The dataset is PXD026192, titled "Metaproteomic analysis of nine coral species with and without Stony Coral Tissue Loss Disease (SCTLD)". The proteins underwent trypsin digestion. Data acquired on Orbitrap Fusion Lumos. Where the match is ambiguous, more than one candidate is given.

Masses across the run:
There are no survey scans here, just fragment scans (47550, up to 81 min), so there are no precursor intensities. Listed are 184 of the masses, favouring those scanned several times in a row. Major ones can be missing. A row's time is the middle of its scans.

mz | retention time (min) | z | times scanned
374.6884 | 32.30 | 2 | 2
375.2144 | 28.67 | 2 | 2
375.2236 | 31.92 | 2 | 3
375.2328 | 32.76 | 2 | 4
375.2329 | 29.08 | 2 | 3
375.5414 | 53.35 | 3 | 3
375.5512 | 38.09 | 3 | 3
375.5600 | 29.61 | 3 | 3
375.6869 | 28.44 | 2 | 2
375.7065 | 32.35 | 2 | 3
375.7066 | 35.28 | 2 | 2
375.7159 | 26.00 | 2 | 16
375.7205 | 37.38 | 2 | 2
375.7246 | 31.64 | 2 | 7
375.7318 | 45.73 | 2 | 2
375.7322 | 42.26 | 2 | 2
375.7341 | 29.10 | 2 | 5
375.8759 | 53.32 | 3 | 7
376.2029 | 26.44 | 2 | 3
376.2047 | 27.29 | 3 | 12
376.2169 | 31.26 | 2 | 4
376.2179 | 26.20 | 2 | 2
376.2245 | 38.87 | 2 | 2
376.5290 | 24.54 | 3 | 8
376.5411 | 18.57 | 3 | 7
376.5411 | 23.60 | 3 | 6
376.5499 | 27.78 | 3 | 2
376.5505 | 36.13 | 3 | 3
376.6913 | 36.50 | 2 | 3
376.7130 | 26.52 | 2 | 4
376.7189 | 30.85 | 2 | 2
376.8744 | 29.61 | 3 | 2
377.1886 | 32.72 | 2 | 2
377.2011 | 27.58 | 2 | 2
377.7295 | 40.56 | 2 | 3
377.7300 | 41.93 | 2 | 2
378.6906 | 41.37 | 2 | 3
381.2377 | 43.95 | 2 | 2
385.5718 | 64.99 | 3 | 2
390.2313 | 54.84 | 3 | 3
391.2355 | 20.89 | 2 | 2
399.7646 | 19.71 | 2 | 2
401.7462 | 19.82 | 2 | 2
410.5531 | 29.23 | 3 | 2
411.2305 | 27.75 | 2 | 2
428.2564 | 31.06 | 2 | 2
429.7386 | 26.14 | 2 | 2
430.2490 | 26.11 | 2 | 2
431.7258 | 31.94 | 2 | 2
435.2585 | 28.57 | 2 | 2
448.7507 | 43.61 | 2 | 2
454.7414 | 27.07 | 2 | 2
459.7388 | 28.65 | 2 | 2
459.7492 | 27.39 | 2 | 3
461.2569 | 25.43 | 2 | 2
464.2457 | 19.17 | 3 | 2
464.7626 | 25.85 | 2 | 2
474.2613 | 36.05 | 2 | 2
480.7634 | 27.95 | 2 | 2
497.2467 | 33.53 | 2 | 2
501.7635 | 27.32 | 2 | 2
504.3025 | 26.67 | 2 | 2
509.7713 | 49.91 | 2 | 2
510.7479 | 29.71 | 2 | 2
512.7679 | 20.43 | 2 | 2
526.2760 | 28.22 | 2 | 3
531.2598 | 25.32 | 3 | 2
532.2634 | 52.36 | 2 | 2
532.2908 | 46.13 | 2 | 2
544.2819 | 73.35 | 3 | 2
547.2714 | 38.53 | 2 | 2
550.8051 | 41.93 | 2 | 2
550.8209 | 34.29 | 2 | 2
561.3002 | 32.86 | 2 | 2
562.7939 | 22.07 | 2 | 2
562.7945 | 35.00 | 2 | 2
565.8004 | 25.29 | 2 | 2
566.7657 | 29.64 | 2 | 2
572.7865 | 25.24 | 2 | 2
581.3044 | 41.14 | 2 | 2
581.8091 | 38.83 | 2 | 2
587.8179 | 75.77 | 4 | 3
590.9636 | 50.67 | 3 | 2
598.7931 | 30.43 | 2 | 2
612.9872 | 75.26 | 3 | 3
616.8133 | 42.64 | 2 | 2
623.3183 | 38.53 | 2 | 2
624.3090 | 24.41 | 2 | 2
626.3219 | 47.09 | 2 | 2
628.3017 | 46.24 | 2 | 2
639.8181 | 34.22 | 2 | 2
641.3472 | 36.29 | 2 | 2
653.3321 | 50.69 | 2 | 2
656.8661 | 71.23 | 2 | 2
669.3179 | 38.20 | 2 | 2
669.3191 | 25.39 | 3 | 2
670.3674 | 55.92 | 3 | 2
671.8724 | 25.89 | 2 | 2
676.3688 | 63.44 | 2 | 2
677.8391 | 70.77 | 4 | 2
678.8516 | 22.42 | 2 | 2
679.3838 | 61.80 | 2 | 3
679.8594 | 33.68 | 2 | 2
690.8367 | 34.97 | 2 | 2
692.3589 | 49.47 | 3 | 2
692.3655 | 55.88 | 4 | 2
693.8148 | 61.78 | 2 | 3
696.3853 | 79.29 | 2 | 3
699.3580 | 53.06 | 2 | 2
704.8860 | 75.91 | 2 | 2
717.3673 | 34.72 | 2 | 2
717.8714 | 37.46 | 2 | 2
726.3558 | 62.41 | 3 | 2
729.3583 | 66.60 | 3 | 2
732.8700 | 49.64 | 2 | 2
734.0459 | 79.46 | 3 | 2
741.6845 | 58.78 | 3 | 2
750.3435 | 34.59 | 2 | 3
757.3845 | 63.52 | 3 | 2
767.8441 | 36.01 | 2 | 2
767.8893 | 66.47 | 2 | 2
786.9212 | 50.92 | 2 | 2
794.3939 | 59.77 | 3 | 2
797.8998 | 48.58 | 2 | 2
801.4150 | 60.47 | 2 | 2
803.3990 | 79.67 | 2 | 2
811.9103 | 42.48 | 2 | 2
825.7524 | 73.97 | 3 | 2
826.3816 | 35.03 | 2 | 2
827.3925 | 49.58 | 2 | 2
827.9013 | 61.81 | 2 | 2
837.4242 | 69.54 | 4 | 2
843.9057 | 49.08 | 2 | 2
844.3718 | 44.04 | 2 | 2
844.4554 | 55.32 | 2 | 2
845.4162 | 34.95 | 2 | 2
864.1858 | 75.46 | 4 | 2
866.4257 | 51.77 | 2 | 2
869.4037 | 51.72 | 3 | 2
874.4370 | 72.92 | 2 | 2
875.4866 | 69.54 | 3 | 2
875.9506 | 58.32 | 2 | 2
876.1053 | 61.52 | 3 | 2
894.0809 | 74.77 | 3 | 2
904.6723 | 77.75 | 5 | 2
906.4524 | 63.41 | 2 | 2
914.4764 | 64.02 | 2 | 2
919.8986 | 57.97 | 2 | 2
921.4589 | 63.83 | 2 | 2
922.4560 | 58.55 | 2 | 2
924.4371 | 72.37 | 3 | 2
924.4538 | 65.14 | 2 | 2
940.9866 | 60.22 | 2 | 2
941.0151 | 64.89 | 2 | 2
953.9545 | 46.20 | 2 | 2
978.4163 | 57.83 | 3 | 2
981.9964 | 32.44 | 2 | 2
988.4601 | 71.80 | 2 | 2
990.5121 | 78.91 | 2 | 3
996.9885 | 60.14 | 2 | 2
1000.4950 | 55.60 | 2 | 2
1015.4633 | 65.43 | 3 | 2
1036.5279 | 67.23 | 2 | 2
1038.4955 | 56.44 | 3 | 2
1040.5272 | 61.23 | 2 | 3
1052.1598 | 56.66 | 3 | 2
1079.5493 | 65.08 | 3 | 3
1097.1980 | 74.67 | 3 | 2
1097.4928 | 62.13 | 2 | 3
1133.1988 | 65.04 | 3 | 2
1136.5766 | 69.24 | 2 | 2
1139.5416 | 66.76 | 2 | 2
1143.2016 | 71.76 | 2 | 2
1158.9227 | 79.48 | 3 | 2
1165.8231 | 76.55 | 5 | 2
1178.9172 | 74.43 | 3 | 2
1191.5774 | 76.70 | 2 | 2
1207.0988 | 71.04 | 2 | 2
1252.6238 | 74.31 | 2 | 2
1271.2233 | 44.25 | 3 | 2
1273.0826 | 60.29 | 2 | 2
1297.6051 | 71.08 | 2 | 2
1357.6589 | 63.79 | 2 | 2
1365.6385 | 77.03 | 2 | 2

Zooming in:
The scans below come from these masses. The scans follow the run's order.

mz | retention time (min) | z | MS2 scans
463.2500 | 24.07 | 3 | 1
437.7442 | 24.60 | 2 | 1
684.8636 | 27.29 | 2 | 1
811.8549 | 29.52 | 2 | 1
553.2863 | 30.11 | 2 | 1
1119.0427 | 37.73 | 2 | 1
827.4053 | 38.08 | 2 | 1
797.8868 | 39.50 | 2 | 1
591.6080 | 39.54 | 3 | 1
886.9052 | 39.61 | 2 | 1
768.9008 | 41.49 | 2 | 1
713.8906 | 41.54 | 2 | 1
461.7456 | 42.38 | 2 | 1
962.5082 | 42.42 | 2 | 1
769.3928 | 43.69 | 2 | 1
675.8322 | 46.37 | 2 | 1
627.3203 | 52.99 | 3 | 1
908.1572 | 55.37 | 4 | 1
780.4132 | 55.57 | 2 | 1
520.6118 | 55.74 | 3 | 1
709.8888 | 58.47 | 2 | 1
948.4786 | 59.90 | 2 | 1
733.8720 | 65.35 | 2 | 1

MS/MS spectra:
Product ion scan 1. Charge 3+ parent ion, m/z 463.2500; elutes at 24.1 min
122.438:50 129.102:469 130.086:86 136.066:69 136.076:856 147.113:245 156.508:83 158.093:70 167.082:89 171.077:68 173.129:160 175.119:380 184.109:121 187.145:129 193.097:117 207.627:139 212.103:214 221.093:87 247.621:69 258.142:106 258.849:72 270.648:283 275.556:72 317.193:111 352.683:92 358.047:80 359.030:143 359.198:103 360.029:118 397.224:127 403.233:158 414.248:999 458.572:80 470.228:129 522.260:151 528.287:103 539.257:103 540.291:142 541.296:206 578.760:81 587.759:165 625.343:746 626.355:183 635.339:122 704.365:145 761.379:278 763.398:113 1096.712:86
Annotation: y1 +R = 175.119; y3 +AA = 317.193; y4 +P = 414.248; y4^2+ = 207.627; y5 +N = 528.287; y6 +P = 625.343; b3 +TKE = 359.198; b4 +Y = 522.260; b5 +L = 635.339; b6 +Q = 763.398; y1-NH3 = 158.093; y4-NH3 = 397.224; internal PN-CO = 184.109; internal PN = 212.103; imm(Y) = 136.076
Proposed peptide: TKEYLQPNPAAR - 99%

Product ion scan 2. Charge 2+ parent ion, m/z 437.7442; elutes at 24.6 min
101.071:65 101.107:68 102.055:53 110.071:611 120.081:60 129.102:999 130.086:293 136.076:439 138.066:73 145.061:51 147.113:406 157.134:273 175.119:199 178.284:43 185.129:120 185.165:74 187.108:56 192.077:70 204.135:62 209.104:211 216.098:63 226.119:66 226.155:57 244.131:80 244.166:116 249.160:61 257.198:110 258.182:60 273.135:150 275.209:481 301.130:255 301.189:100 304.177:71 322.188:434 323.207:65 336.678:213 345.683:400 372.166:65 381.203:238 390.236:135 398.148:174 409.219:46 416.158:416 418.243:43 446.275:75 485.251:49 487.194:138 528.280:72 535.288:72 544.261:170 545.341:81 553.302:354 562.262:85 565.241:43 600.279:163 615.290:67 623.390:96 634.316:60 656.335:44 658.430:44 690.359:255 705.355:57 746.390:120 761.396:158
Annotation: y1 +K = 147.113; y2 +K = 275.209; y3 +N(+0.98) = 390.236; y4 +Y = 553.302; y5 +H = 690.359; y5^2+ = 345.683; y6 +A = 761.396; y6^2+ = 381.203; b2 +LA = 185.129; b3 +H = 322.188; b4 +Y = 485.251; b5 +N(+0.98) = 600.279; y1-H2O = 129.102; y1-NH3 = 130.086; y2-H2O = 257.198; y2-NH3 = 258.182; y4-H2O = 535.288; b3-H2O = 304.177; a2 = 157.134; internal AH = 209.104; internal N(+0.98)K = 244.131; internal HY-CO = 273.135; internal HY = 301.130; internal AHY = 372.166; internal HYN(+0.98) = 416.158; internal AHYN(+0.98) = 487.194; imm(K) = 101.107; imm(H) = 110.071; imm(Y) = 136.076
Proposed peptide: LAHYN(+0.98)KK - 99%

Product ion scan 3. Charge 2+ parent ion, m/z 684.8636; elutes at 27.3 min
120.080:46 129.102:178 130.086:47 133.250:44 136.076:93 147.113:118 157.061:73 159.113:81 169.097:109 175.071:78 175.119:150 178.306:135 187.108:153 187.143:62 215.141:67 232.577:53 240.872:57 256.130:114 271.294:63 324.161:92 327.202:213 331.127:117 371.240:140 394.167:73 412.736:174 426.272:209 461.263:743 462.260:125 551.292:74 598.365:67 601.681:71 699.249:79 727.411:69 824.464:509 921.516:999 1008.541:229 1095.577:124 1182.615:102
Annotation: y1 +R = 175.119; y3 +PV = 371.240; y5 +VQ = 598.365; y6 +E = 727.411; y7 +P = 824.464; y7^2+ = 412.736; y8 +P = 921.516; y8^2+ = 461.263; y9 +S = 1008.541; y10 +S = 1095.577; y11 +S = 1182.615; b2 +VS = 187.108; b2-H2O = 169.097; b3-H2O = 256.130; a2 = 159.113; internal SS-H2O = 157.061; internal SS = 175.071
Proposed peptide: VSSSSPPEVQPVR - 99%

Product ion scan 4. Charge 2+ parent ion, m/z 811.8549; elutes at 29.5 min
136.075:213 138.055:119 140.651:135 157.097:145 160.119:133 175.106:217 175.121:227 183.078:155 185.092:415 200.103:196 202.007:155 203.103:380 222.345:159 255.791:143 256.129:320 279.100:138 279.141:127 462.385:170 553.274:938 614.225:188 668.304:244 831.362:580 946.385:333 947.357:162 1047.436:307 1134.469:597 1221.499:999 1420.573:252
Annotation: y1 +R = 175.121; y5 = 553.274; y6 +N(+0.98) = 668.304; y7 +Y = 831.362; y8 +D = 946.385; y9 +T = 1047.436; y10 +S = 1134.469; y11 +S = 1221.499; y13 +AQ = 1420.573; b2 +TT = 203.103; b2-H2O = 185.092; b3-H2O = 256.129; a2 = 175.106; internal AQ = 200.103; internal DY = 279.100; imm(Y) = 136.075
Proposed peptide: TTAQSSTDYN(+0.98)GFSSR - 99%

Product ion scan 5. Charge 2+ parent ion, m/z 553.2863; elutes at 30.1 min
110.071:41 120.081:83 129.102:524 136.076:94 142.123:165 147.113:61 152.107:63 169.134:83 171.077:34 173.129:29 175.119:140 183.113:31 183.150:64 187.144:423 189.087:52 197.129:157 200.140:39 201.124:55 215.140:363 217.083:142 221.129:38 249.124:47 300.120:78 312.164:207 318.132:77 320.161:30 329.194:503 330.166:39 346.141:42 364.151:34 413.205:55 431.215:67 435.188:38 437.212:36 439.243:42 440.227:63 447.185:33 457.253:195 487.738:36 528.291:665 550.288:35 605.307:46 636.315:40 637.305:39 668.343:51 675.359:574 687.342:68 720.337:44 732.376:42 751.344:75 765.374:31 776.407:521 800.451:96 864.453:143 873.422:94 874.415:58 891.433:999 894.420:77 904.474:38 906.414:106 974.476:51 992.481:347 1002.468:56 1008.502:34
Annotation: y1 +R = 175.119; y3 +PG = 329.194; y4 +Q = 457.253; y5 +A = 528.291; y6 +F = 675.359; y7 +T = 776.407; y8 +D = 891.433; y9 +T = 992.481; b2 +IT = 215.140; b3 +D = 330.166; b4 +T = 431.215; y3-NH3 = 312.164; y4-H2O = 439.243; y4-NH3 = 440.227; y8-H2O = 873.422; y8-H2O^2+ = 437.212; y9-H2O = 974.476; y9-H2O^2+ = 487.738; b2-H2O = 197.129; b4-H2O = 413.205; a2 = 187.144; internal TD-CO = 189.087; internal TD = 217.083; internal TF-CO = 221.129; internal TF = 249.124; internal TDT-H2O = 300.120; internal TDT = 318.132; internal TFA = 320.161; internal DTF-H2O = 346.141; internal DTF = 364.151; internal DTFA = 435.188; imm(F) = 120.081
Proposed peptide: ITDTFAQPGR - 99%

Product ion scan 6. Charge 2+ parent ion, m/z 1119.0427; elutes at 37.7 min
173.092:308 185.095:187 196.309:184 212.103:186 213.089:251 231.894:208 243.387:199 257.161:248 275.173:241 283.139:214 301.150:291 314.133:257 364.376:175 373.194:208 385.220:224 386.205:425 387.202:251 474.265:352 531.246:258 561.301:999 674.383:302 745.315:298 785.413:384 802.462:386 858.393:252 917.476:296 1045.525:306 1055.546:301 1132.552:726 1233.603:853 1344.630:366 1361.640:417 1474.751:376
Annotation: y2 +QK = 275.173; y4 +AQ = 474.265; y5 +S = 561.301; y6 +L = 674.383; y8 +DQ = 917.476; y9 +Q = 1045.525; y10 +S = 1132.552; y11 +T = 1233.603; y12 +Q = 1361.640; y13 +L = 1474.751; b2 +TA = 173.092; b3 +Q = 301.150; b5 +TE = 531.246; y2-H2O = 257.161; y3-H2O = 385.220; y3-NH3 = 386.205; y7-NH3 = 785.413; y12-NH3 = 1344.630; b3-H2O = 283.139; b7-H2O = 745.315; b8-H2O = 858.393
Proposed peptide: TAQTETMLQTSQDQLSAQQK - 99%

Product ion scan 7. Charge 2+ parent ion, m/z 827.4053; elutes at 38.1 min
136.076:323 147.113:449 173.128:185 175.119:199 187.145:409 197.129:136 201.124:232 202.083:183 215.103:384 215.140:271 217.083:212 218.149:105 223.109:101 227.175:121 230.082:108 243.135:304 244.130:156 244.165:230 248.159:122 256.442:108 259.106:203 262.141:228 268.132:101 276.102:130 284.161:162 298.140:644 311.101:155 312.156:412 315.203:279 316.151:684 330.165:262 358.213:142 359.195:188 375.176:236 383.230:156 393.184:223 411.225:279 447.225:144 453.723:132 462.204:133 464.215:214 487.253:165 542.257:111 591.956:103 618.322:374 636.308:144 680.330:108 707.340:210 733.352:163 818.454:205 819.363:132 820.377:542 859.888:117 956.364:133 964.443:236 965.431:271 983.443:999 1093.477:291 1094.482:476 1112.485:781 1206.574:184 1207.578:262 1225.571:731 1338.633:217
Annotation: y1 +K = 147.113; y2 +T = 248.159; y5 +NQQ = 618.322; y6 +N(+0.98) = 733.352; y7 +S = 820.377; y8 +Y = 983.443; y9 +E = 1112.485; y10 +L = 1225.571; b2 +VD = 215.103; b3 +T = 316.151; y3-H2O = 358.213; y3-NH3 = 359.195; y4-NH3 = 487.253; y8-H2O = 965.431; y9-H2O = 1094.482; b3-H2O = 298.140; b4-H2O = 411.225; internal TI-CO = 187.145; internal TI-H2O = 197.129; internal TI = 215.140; internal DT = 217.083; internal IL = 227.175; internal LE = 243.135; internal DTI-H2O = 312.156; internal DTI = 330.165; imm(Y) = 136.076
Proposed peptide: VDTILEYSN(+0.98)NQQTK - 95%

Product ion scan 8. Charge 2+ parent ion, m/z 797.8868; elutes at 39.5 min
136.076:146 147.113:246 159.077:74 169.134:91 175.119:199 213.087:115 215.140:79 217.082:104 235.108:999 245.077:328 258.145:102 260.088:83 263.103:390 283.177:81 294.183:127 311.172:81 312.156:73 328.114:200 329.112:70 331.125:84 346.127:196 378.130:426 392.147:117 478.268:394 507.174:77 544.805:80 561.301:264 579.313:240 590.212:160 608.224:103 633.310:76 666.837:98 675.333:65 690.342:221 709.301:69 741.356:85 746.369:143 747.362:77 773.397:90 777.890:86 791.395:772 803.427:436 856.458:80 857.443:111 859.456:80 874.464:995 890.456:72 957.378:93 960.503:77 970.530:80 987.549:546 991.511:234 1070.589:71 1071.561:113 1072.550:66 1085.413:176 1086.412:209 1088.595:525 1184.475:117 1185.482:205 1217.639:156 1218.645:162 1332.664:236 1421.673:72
Annotation: y1 +K = 147.113; y4 +REE = 561.301; y5 +E = 690.342; y6 +L = 803.427; y7 +A = 874.464; y8 +L = 987.549; y9 +T = 1088.595; y9^2+ = 544.805; y10 +E = 1217.639; y11 +D = 1332.664; y11^2+ = 666.837; b2 +DF = 263.103; b3 +D = 378.130; b4 +E = 507.174; b5 +T = 608.224; y2-H2O = 258.145; y7-H2O = 856.458; y7-NH3 = 857.443; y8-NH3 = 970.530; y9-H2O = 1070.589; y9-NH3 = 1071.561; b5-H2O = 590.212; a2 = 235.108; internal TL = 215.140; internal DE-CO = 217.082; internal DE = 245.077; internal DET-H2O = 328.114; internal DET = 346.127; internal FDE = 392.147; y10 isotope = 1218.645
Proposed peptide: DFDETLALEREEK - 99%

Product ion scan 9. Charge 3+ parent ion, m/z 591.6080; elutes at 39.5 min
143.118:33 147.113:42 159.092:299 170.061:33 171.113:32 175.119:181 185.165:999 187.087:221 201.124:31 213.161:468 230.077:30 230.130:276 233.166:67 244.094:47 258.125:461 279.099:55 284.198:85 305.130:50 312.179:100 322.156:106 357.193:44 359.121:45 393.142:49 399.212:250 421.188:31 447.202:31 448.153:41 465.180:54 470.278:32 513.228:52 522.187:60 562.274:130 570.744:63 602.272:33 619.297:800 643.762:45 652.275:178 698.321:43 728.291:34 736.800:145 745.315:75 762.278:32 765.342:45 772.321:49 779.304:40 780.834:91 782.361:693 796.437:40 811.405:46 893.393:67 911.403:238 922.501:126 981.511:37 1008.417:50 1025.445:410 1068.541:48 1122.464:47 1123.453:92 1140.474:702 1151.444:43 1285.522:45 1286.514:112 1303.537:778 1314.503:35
Annotation: y1 +R = 175.119; y2 +H = 312.179; y3 +S = 399.212; y4 +Y = 562.274; y5 +G = 619.297; y6 +Y = 782.361; y7 +E = 911.403; y8 +N = 1025.445; y8^2+ = 513.228; y9 +D = 1140.474; y9^2+ = 570.744; y10 +Y = 1303.537; y10^2+ = 652.275; y11^2+ +W = 745.315; y12^2+ +A = 780.834; b2 +LV = 213.161; b3 +A = 284.198; b4 +W = 470.278; y5-NH3 = 602.272; y6-NH3 = 765.342; y7-H2O = 893.393; y7-H2O^2+ = 447.202; y8-NH3 = 1008.417; y9-H2O = 1122.464; y9-NH3 = 1123.453; y10-H2O = 1285.522; y10-NH3 = 1286.514; y10-NH3^2+ = 643.762; y11-NH3^2+ = 736.800; y12-NH3^2+ = 772.321; a2 = 185.165; internal VA-CO = 143.118; internal VA = 171.113; internal DN = 230.077; internal AW-CO = 230.130; internal NE = 244.094; internal AW = 258.125; internal YD = 279.099; internal VAW = 357.193; internal DNE = 359.121; internal YDN = 393.142; internal AWY = 421.188; internal WYD = 465.180; internal YDNE = 522.187; imm(W) = 159.092
Proposed peptide: LVAWYDNEYGYSHR - 99%

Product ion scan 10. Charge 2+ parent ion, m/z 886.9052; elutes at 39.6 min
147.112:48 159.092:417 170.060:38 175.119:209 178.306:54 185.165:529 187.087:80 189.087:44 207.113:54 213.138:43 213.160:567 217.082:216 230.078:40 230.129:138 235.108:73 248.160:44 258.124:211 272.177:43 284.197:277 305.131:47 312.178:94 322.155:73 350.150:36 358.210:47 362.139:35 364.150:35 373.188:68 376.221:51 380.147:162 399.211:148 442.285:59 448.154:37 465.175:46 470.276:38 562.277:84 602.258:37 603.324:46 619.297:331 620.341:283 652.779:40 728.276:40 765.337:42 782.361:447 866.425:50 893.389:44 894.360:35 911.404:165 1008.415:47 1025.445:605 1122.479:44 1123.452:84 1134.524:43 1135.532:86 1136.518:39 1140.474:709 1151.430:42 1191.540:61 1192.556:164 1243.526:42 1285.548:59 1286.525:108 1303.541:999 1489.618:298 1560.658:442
The same neutral mass as scan 9, at another charge and at about the same time. The peaks in common include that scan's y3, y4, y5, y6, y7, y8, y9 and y10.
Annotation: y1 +R = 175.119; y2 +H = 312.178; y3 +S = 399.211; y4 +Y = 562.277; y5 +G = 619.297; y6 +Y = 782.361; y7 +E = 911.404; y8 +N = 1025.445; y9 +D = 1140.474; y10 +Y = 1303.541; y11 +W = 1489.618; y12 +A = 1560.658; b2 +LV = 213.160; b3 +A = 284.197; b4 +W = 470.276; y6-NH3 = 765.337; y7-H2O = 893.389; y8-NH3 = 1008.415; y9-NH3 = 1123.452; b9-H2O = 1136.518; a2 = 185.165; a4 = 442.285; internal DN = 230.078; internal AW-CO = 230.129; internal AW = 258.124; internal WY-CO = 322.155; internal WY = 350.150; internal WYD = 465.175; imm(W) = 159.092
Proposed peptide: LVAWYDNEYGYSHR - 99%

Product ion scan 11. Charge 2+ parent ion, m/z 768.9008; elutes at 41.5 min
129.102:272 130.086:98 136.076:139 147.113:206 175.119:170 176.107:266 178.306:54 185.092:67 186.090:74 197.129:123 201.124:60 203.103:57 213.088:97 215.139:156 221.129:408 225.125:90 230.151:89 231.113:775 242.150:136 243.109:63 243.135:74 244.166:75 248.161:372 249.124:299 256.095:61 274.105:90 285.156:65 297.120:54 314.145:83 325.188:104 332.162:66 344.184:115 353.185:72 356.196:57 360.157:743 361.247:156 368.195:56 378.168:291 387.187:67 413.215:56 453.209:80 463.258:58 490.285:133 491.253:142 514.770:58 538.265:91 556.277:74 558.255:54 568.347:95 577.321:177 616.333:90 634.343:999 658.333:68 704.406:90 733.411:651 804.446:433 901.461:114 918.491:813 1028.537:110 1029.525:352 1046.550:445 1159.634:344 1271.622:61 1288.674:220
Annotation: y1 +K = 147.113; y2 +T = 248.161; y3 +I = 361.247; y4 +E = 490.285; y5 +S = 577.321; y6 +G = 634.343; y7 +V = 733.411; y8 +A = 804.446; y9 +N = 918.491; y10 +Q = 1046.550; y11 +L = 1159.634; y12 +E = 1288.674; b2 +FT = 249.124; b3 +E = 378.168; b4 +L = 491.253; y1-H2O = 129.102; y1-NH3 = 130.086; y2-H2O = 230.151; y6-H2O = 616.333; y9-NH3 = 901.461; y10-H2O = 1028.537; y10-NH3 = 1029.525; y10-H2O^2+ = 514.770; b2-H2O = 231.113; b3-H2O = 360.157; b12-H2O = 1271.622; a2 = 221.129; a4 = 463.258; internal NA = 186.090; internal IT-H2O = 197.129; internal IT = 215.139; internal EL-H2O = 225.125; internal LQ = 242.150; internal QN = 243.109; internal EL = 243.135; internal GSE-H2O = 256.095; internal GSE = 274.105; internal NAV = 285.156; internal QNA = 314.145; internal TEL = 344.184; internal LQN = 356.196; internal GSEI = 387.187; internal QNAV = 413.215
Proposed peptide: FTELQNAVGSEITK - 99%

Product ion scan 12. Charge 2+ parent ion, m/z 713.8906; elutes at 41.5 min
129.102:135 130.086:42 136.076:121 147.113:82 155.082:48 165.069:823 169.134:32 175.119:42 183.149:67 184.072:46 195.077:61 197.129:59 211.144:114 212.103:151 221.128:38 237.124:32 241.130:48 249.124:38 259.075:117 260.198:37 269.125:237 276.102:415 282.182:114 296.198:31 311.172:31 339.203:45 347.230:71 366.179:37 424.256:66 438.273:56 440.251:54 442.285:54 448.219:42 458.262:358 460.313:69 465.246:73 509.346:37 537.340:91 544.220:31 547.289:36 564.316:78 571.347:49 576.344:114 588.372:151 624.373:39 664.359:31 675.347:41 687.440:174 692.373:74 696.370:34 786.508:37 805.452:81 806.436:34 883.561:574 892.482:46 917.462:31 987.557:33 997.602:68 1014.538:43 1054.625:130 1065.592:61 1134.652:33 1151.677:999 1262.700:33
Annotation: y1 +K = 147.113; y2 +L = 260.198; y3 +S = 347.230; y4 +L = 460.313; y5 +Q = 588.372; y6 +V = 687.440; y7 +V = 786.508; y8 +P = 883.561; y8^2+ = 442.285; y9 +N = 997.602; y10 +G = 1054.625; y11 +P = 1151.677; y11^2+ = 576.344; b2 +M(+15.99)Q = 276.102; b5 +PGN = 544.220; y1-H2O = 129.102; y1-NH3 = 130.086; y5-NH3 = 571.347; y11-NH3 = 1134.652; y12-NH3 = 1262.700; b2-CH4SO = 212.103; b2-NH3 = 259.075; b4-CH4SO = 366.179; internal PG = 155.082; internal PV-CO = 169.134; internal PV = 197.129; internal PGN = 269.125; internal PVV = 296.198; internal NPV = 311.172; internal PVVQ = 424.256; internal PGNPV = 465.246; internal PVVQL = 537.340; internal PGNPVV = 564.316; internal PVVQLS = 624.373
Proposed peptide: M(+15.99)QPGNPVVQLSLK - 99%

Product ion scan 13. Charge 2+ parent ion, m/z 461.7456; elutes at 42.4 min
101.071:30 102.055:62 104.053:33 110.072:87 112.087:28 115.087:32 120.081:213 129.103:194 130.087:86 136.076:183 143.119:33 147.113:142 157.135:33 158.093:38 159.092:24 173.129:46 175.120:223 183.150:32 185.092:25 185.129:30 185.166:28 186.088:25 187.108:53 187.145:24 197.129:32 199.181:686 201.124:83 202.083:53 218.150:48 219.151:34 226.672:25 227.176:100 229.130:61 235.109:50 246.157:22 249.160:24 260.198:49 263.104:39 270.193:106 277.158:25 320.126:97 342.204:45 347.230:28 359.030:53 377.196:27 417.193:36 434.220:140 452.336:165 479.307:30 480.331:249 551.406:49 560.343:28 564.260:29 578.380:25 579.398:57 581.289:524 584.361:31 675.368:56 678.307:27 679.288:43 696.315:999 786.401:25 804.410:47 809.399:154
Annotation: y1 +R = 175.120; y2 +A = 246.157; y3 +M = 377.196; y4 +G = 434.220; y5 +F = 581.289; y6 +D = 696.315; y7 +I = 809.399; b2 +LI = 227.176; b3 +D = 342.204; y1-NH3 = 158.093; y2-NH3 = 229.130; y4-NH3 = 417.193; y5-NH3 = 564.260; y6-H2O = 678.307; y6-NH3 = 679.288; a2 = 199.181; internal DF-CO = 235.109; internal DF = 263.104; internal DFG = 320.126; imm(M) = 104.053; imm(R-NH3) = 112.087; imm(F) = 120.081
Proposed peptide: LIDFGMAR - 99%

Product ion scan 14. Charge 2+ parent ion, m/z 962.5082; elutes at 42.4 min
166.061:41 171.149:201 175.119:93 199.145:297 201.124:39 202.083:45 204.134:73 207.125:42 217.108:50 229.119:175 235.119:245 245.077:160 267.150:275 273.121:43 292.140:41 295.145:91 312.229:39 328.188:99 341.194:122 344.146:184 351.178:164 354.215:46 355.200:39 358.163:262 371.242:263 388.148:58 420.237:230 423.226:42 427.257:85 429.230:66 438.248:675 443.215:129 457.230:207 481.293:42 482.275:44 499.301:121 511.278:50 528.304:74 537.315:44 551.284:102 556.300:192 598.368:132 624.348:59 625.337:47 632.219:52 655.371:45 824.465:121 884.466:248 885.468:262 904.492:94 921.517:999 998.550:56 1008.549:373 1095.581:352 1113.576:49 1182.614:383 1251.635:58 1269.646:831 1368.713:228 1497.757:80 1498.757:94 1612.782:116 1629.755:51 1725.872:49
Relative to scan 3, this peptide measures about 555.29 Da heavier. The peaks in common include that scan's y1, y3, y5, y7, y8, y9, y10 and y11.
Annotation: y1 +R = 175.119; y3 +PV = 371.242; y4 +Q = 499.301; y5 +V = 598.368; y7 +PE = 824.465; y8 +P = 921.517; y9 +S = 1008.549; y10 +S = 1095.581; y11 +S = 1182.614; y12 +S = 1269.646; y13 +V = 1368.713; y14 +E = 1497.757; y15 +D = 1612.782; y16 +L = 1725.872; b2 +VV = 199.145; b3 +L = 312.229; b4 +D = 427.257; b5 +E = 556.300; b6 +V = 655.371; y3-NH3 = 354.215; y4-H2O = 481.293; y4-NH3 = 482.275; y8-NH3 = 904.492; y12-H2O = 1251.635; a2 = 171.149; a5 = 528.304; internal LD-CO = 201.124; internal LD = 229.119; internal DE = 245.077; internal VLD = 328.188; internal DEV = 344.146; internal LDE = 358.163; internal PPEV = 423.226; internal VLDE = 457.230; internal PPEVQ = 551.284; y14 isotope = 1498.757
Proposed peptide: VVLDEVSSSSPPEVQPVR - 99%

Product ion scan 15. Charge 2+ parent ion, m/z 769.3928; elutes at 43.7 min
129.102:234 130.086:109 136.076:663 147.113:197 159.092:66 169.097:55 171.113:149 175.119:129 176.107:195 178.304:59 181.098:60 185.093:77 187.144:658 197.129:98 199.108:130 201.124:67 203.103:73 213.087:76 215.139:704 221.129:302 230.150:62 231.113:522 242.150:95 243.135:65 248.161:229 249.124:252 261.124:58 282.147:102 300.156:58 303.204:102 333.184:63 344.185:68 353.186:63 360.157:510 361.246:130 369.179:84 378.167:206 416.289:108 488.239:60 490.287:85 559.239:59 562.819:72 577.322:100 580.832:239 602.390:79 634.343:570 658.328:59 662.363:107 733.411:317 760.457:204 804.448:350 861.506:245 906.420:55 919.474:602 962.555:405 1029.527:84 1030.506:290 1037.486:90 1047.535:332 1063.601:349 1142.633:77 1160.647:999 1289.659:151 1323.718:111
Compared with scan 11, this peptide measures about 0.98 Da heavier. The peaks in common include scan 11's y1, y2, y3, y4, y5, y6, y7 and y8. Moved by the same mass: that scan's y9 to 919.474, y10 to 1047.535, y12 to 1289.659.
Annotation: y1 +K = 147.113; y2 +T = 248.161; y3 +I = 361.246; y4 +E = 490.287; y5 +S = 577.322; y6 +G = 634.343; y7 +V = 733.411; y8 +A = 804.448; y9 +N(+0.98) = 919.474; y10 +Q = 1047.535; y12 +EL = 1289.659; b2 +FT = 249.124; b3 +E = 378.167; y1-H2O = 129.102; y1-NH3 = 130.086; y2-H2O = 230.150; y10-H2O = 1029.527; y10-NH3 = 1030.506; b2-H2O = 231.113; b3-H2O = 360.157; a2 = 221.129; internal AV = 171.113; internal IT-CO = 187.144; internal IT-H2O = 197.129; internal IT = 215.139; internal LQ = 242.150; internal EL = 243.135; internal TEL = 344.185
Proposed peptide: FTELQN(+0.98)AVGSEITK - 99%

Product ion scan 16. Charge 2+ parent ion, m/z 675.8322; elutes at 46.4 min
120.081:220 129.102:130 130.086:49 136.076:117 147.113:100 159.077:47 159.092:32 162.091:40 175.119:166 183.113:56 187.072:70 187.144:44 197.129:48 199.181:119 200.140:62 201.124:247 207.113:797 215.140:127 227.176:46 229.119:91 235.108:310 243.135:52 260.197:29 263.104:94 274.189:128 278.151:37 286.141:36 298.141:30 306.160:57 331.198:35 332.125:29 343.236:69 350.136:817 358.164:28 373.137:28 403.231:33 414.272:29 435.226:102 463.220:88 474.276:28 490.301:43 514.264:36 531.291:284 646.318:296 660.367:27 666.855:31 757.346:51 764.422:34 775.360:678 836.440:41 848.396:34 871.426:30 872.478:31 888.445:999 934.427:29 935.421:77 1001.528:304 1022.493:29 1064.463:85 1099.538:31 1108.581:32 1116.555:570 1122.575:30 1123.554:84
Annotation: y1 +R = 175.119; y2 +V = 274.189; y3 +E = 403.231; y4 +Q = 531.291; y5 +D = 646.318; y6 +E = 775.360; y7 +L = 888.445; y8 +I = 1001.528; y9 +D = 1116.555; b2 +SF = 235.108; b3 +D = 350.136; b4 +I = 463.220; y4-NH3 = 514.264; y6-H2O = 757.346; y7-NH3 = 871.426; y9-NH3 = 1099.538; b3-H2O = 332.125; a2 = 207.113; a4 = 435.226; internal IL-CO = 199.181; internal DI-CO = 201.124; internal LE-CO = 215.140; internal IL = 227.176; internal DI = 229.119; internal LE = 243.135; internal FD = 263.104; internal LED = 358.164; internal EDQ = 373.137; imm(F) = 120.081
Proposed peptide: SFDILEDQEVR - 99%

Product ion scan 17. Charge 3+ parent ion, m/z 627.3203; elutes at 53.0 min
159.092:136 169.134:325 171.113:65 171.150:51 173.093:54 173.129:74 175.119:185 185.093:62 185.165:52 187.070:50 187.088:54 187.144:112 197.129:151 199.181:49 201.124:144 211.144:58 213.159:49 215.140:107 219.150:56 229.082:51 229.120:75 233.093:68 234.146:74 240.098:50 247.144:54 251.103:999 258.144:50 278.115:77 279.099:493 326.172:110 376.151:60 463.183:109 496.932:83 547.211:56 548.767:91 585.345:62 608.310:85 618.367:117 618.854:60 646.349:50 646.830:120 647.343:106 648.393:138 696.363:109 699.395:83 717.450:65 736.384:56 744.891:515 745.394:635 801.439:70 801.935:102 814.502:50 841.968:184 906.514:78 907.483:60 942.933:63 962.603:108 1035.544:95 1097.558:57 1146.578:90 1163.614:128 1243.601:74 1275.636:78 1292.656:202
Annotation: -
Proposed peptide: none found

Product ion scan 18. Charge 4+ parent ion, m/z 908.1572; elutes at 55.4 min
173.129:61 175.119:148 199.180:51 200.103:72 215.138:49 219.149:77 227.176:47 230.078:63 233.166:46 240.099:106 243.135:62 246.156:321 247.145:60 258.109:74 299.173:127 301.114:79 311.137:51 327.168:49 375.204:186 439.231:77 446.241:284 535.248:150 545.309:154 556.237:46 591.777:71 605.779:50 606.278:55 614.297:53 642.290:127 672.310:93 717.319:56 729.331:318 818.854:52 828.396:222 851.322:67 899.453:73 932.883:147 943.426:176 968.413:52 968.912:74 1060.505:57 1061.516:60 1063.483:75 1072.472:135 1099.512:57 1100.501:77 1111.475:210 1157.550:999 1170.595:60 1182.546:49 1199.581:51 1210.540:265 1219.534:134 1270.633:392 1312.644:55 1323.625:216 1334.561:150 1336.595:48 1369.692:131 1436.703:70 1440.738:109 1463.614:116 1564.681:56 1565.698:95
Annotation: y1 +R = 175.119; y2 +A = 246.156; y5 +SSD = 535.248; y6 +H = 672.310; y7 +G = 729.331; y8 +V = 828.396; y9 +D = 943.426; y10 +E = 1072.472; y11 +F = 1219.534; y12 +N(+0.98) = 1334.561; y13 +E = 1463.614; y18^2+ = 932.883; y19^2+ +A = 968.413; b5 = 642.290; b10 = 1111.475; b10^2+ = 556.237; b11 +V = 1210.540; b11^2+ = 605.779; b12 +L = 1323.625; b13 +L = 1436.703; a2 = 233.166; a5 = 614.297; a11 = 1182.546; internal LL-CO = 199.180; internal QA = 200.103; internal LE-CO = 215.138; internal LL = 227.176; internal GGD = 230.078; internal EQ-H2O = 240.099; internal LE = 243.135; internal EQ = 258.109; internal AGGD = 301.114; b11^2+ isotope = 606.278; y19^2+ isotope = 968.912
Proposed peptide: FLDEHPGGEEVLLEQAGGDATEN(+0.98)FEDVGHSSDAR at M+1 - 90%

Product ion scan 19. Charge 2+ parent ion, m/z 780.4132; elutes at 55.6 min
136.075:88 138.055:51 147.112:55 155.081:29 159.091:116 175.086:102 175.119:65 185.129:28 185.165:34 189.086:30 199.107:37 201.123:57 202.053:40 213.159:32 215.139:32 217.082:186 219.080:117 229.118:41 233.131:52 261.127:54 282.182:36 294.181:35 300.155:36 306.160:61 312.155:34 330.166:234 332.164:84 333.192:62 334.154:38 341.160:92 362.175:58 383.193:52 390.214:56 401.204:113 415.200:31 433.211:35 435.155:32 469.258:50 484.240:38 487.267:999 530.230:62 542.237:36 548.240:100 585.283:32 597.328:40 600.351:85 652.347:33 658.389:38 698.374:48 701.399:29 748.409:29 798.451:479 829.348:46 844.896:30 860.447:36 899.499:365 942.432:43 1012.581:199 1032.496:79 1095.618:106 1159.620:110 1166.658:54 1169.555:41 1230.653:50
Annotation: y1 +K = 147.112; y2 +W = 333.192; y3 +G = 390.214; y4 +P = 487.267; y5 +I = 600.351; y6 +T = 701.399; y7 +P = 798.451; y8 +T = 899.499; y9 +I = 1012.581; y10 +M(+15.99) = 1159.620; y11 +A = 1230.653; b2 +TN(+0.98) = 217.082; b3 +L = 330.166; b4 +A = 401.204; b5 +M(+15.99) = 548.240; y4-H2O = 469.258; y10-CH4SO = 1095.618; y11-CH4SO = 1166.658; b3-H2O = 312.155; b4-H2O = 383.193; b5-CH4SO = 484.240; b5-H2O = 530.230; b6-CH4SO = 597.328; b7-CH4SO = 698.374; a2 = 189.086; precursor-CH4SO^2+ = 748.409; internal PG = 155.081; internal LA = 185.129; internal TP = 199.107; internal N(+0.98)L-CO = 201.123; internal IT = 215.139; internal AM(+15.99) = 219.080; internal N(+0.98)L = 229.118; internal M(+15.99)I-CO = 233.131; internal M(+15.99)I = 261.127; internal N(+0.98)LA = 300.155; internal LAM(+15.99) = 332.164; internal PGW = 341.160; internal M(+15.99)IT = 362.175; internal AM(+15.99)IT = 433.211; internal PTIPGW = 652.347; imm(W) = 159.091
Proposed peptide: TN(+0.98)LAM(+15.99)ITPTIPGWK - 98%

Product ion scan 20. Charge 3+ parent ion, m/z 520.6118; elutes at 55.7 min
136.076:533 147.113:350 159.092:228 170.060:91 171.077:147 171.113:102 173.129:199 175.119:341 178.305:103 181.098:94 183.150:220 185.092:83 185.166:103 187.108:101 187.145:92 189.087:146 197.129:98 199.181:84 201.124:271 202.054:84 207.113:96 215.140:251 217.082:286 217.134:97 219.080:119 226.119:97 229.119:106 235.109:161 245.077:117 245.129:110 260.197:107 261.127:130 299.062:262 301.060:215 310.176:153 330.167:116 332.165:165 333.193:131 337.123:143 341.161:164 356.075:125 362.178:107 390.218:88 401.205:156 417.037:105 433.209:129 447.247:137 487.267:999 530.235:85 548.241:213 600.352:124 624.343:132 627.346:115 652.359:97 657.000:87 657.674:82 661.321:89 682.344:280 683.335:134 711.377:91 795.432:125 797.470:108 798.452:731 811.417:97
The same neutral mass as scan 19, at another charge and at about the same time. Shared peaks include that scan's b4, b5, y1, y2, y3, y4, y5 and y7.
Annotation: y1 +K = 147.113; y2 +W = 333.193; y3 +G = 390.218; y4 +P = 487.267; y5 +I = 600.352; y7 +PT = 798.452; b2 +TN(+0.98) = 217.082; b3 +L = 330.167; b4 +A = 401.205; b5 +M(+15.99) = 548.241; b6 +I = 661.321; b5-H2O = 530.235; b8-CH4SO = 795.432; a2 = 189.087; internal LAM(+15.99) = 332.165; internal PGW = 341.161; internal M(+15.99)IT = 362.178; imm(W) = 159.092
Proposed peptide: TN(+0.98)LAM(+15.99)ITPTIPGWK - 98%

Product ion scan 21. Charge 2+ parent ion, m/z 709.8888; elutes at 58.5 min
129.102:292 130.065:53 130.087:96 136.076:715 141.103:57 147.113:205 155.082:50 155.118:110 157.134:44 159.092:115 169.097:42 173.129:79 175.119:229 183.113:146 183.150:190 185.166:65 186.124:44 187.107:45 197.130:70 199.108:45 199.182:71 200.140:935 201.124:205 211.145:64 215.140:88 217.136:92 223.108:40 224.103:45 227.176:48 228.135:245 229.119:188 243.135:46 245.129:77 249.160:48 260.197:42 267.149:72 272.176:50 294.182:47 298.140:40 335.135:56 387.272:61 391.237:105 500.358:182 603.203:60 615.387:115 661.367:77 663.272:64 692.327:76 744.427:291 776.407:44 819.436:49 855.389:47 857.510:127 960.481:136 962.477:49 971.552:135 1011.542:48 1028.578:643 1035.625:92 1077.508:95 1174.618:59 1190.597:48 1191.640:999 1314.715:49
Annotation: y1 +R = 175.119; y3 +LV = 387.272; y4 +I = 500.358; y5 +D = 615.387; y6 +E = 744.427; y7 +I = 857.510; y8 +N = 971.552; y9 +G = 1028.578; y10 +Y = 1191.640; b2 +NI = 228.135; y9-NH3 = 1011.542; y10-NH3 = 1174.618; a2 = 200.140; internal IL-CO = 199.182; internal DI-CO = 201.124; internal IE-CO = 215.140; internal IL = 227.176; internal DI = 229.119; internal IE = 243.135; internal YGN = 335.135; imm(Y) = 136.076
Proposed peptide: NIYGNIEDILVR - 99%

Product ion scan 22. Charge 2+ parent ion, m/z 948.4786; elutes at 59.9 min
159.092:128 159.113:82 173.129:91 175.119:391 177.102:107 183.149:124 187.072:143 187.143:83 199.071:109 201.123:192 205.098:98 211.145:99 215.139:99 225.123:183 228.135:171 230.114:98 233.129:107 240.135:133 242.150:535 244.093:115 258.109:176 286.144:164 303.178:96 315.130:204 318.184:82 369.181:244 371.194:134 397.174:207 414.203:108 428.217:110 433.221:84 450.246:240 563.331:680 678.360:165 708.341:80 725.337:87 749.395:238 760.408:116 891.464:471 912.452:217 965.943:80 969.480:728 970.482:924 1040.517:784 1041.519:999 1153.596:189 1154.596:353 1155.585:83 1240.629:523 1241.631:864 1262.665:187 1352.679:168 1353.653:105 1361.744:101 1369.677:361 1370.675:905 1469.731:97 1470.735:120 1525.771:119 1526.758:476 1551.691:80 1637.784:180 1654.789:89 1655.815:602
Annotation: y1 +R = 175.119; y2 +Q = 303.178; y3 +F = 450.246; y4 +I = 563.331; y5 +D = 678.360; y6 +A = 749.395; y7 +Y = 912.452; y8 +G = 969.480; y9 +A = 1040.517; y10 +L = 1153.596; y11 +S = 1240.629; y12 +E = 1369.677; y14 +GV = 1525.771; b2 +IQ = 242.150; b3 +E = 371.194; b4 +G = 428.217; y3-NH3 = 433.221; y15-NH3 = 1637.784; b2-NH3 = 225.123; internal QEG = 315.130; y9 isotope = 1041.519
Proposed peptide: IQEGVESLAGYADIFQR - 99%

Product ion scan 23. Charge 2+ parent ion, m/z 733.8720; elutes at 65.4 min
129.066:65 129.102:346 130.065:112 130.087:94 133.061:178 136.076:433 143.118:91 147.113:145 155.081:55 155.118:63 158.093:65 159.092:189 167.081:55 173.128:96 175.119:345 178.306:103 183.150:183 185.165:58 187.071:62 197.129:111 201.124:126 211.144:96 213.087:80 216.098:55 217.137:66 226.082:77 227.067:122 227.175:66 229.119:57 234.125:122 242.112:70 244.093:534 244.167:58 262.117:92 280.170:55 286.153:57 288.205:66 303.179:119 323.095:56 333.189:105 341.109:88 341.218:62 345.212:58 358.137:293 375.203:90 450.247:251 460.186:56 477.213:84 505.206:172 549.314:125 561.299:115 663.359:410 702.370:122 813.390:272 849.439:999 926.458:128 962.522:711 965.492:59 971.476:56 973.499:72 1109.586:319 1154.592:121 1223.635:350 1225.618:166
Annotation: y1 +R = 175.119; y2 +Q = 303.179; y3 +F = 450.247; y4 +V = 549.314; y5 +N = 663.359; y6 +W = 849.439; y7 +L = 962.522; y8 +F = 1109.586; y9 +N = 1223.635; b2 +DQ = 244.093; b3 +N = 358.137; b4 +F = 505.206; y1-NH3 = 158.093; y2-NH3 = 286.153; b2-H2O = 226.082; b2-NH3 = 227.067; b3-NH3 = 341.109; a2 = 216.098; a4 = 477.213; internal NF-CO = 234.125; internal NF = 262.117; internal NFL = 375.203; imm(W) = 159.092
Proposed peptide: DQNFLWNVFQR - 90%

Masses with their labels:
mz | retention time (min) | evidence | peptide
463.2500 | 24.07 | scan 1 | TKEYLQPNPAAR
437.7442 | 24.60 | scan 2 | LAHYN(+0.98)KK
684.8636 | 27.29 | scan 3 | VSSSSPPEVQPVR
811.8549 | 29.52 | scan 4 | TTAQSSTDYN(+0.98)GFSSR
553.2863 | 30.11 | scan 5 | ITDTFAQPGR
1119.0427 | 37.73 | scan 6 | TAQTETMLQTSQDQLSAQQK
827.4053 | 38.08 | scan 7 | VDTILEYSN(+0.98)NQQTK
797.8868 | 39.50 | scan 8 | DFDETLALEREEK
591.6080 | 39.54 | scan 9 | LVAWYDNEYGYSHR
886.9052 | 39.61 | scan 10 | LVAWYDNEYGYSHR
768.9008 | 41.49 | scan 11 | FTELQNAVGSEITK
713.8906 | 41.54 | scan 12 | M(+15.99)QPGNPVVQLSLK
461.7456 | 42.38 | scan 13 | LIDFGMAR
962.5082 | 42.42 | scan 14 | VVLDEVSSSSPPEVQPVR
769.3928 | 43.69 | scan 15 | FTELQN(+0.98)AVGSEITK
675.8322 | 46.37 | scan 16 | SFDILEDQEVR
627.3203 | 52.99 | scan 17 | unknown
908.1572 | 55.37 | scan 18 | FLDEHPGGEEVLLEQAGGDATEN(+0.98)FEDVGHSSDAR at M+1
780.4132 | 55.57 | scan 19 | TN(+0.98)LAM(+15.99)ITPTIPGWK
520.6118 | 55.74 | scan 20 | TN(+0.98)LAM(+15.99)ITPTIPGWK
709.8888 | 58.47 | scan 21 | NIYGNIEDILVR
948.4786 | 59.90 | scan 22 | IQEGVESLAGYADIFQR
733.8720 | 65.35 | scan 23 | DQNFLWNVFQR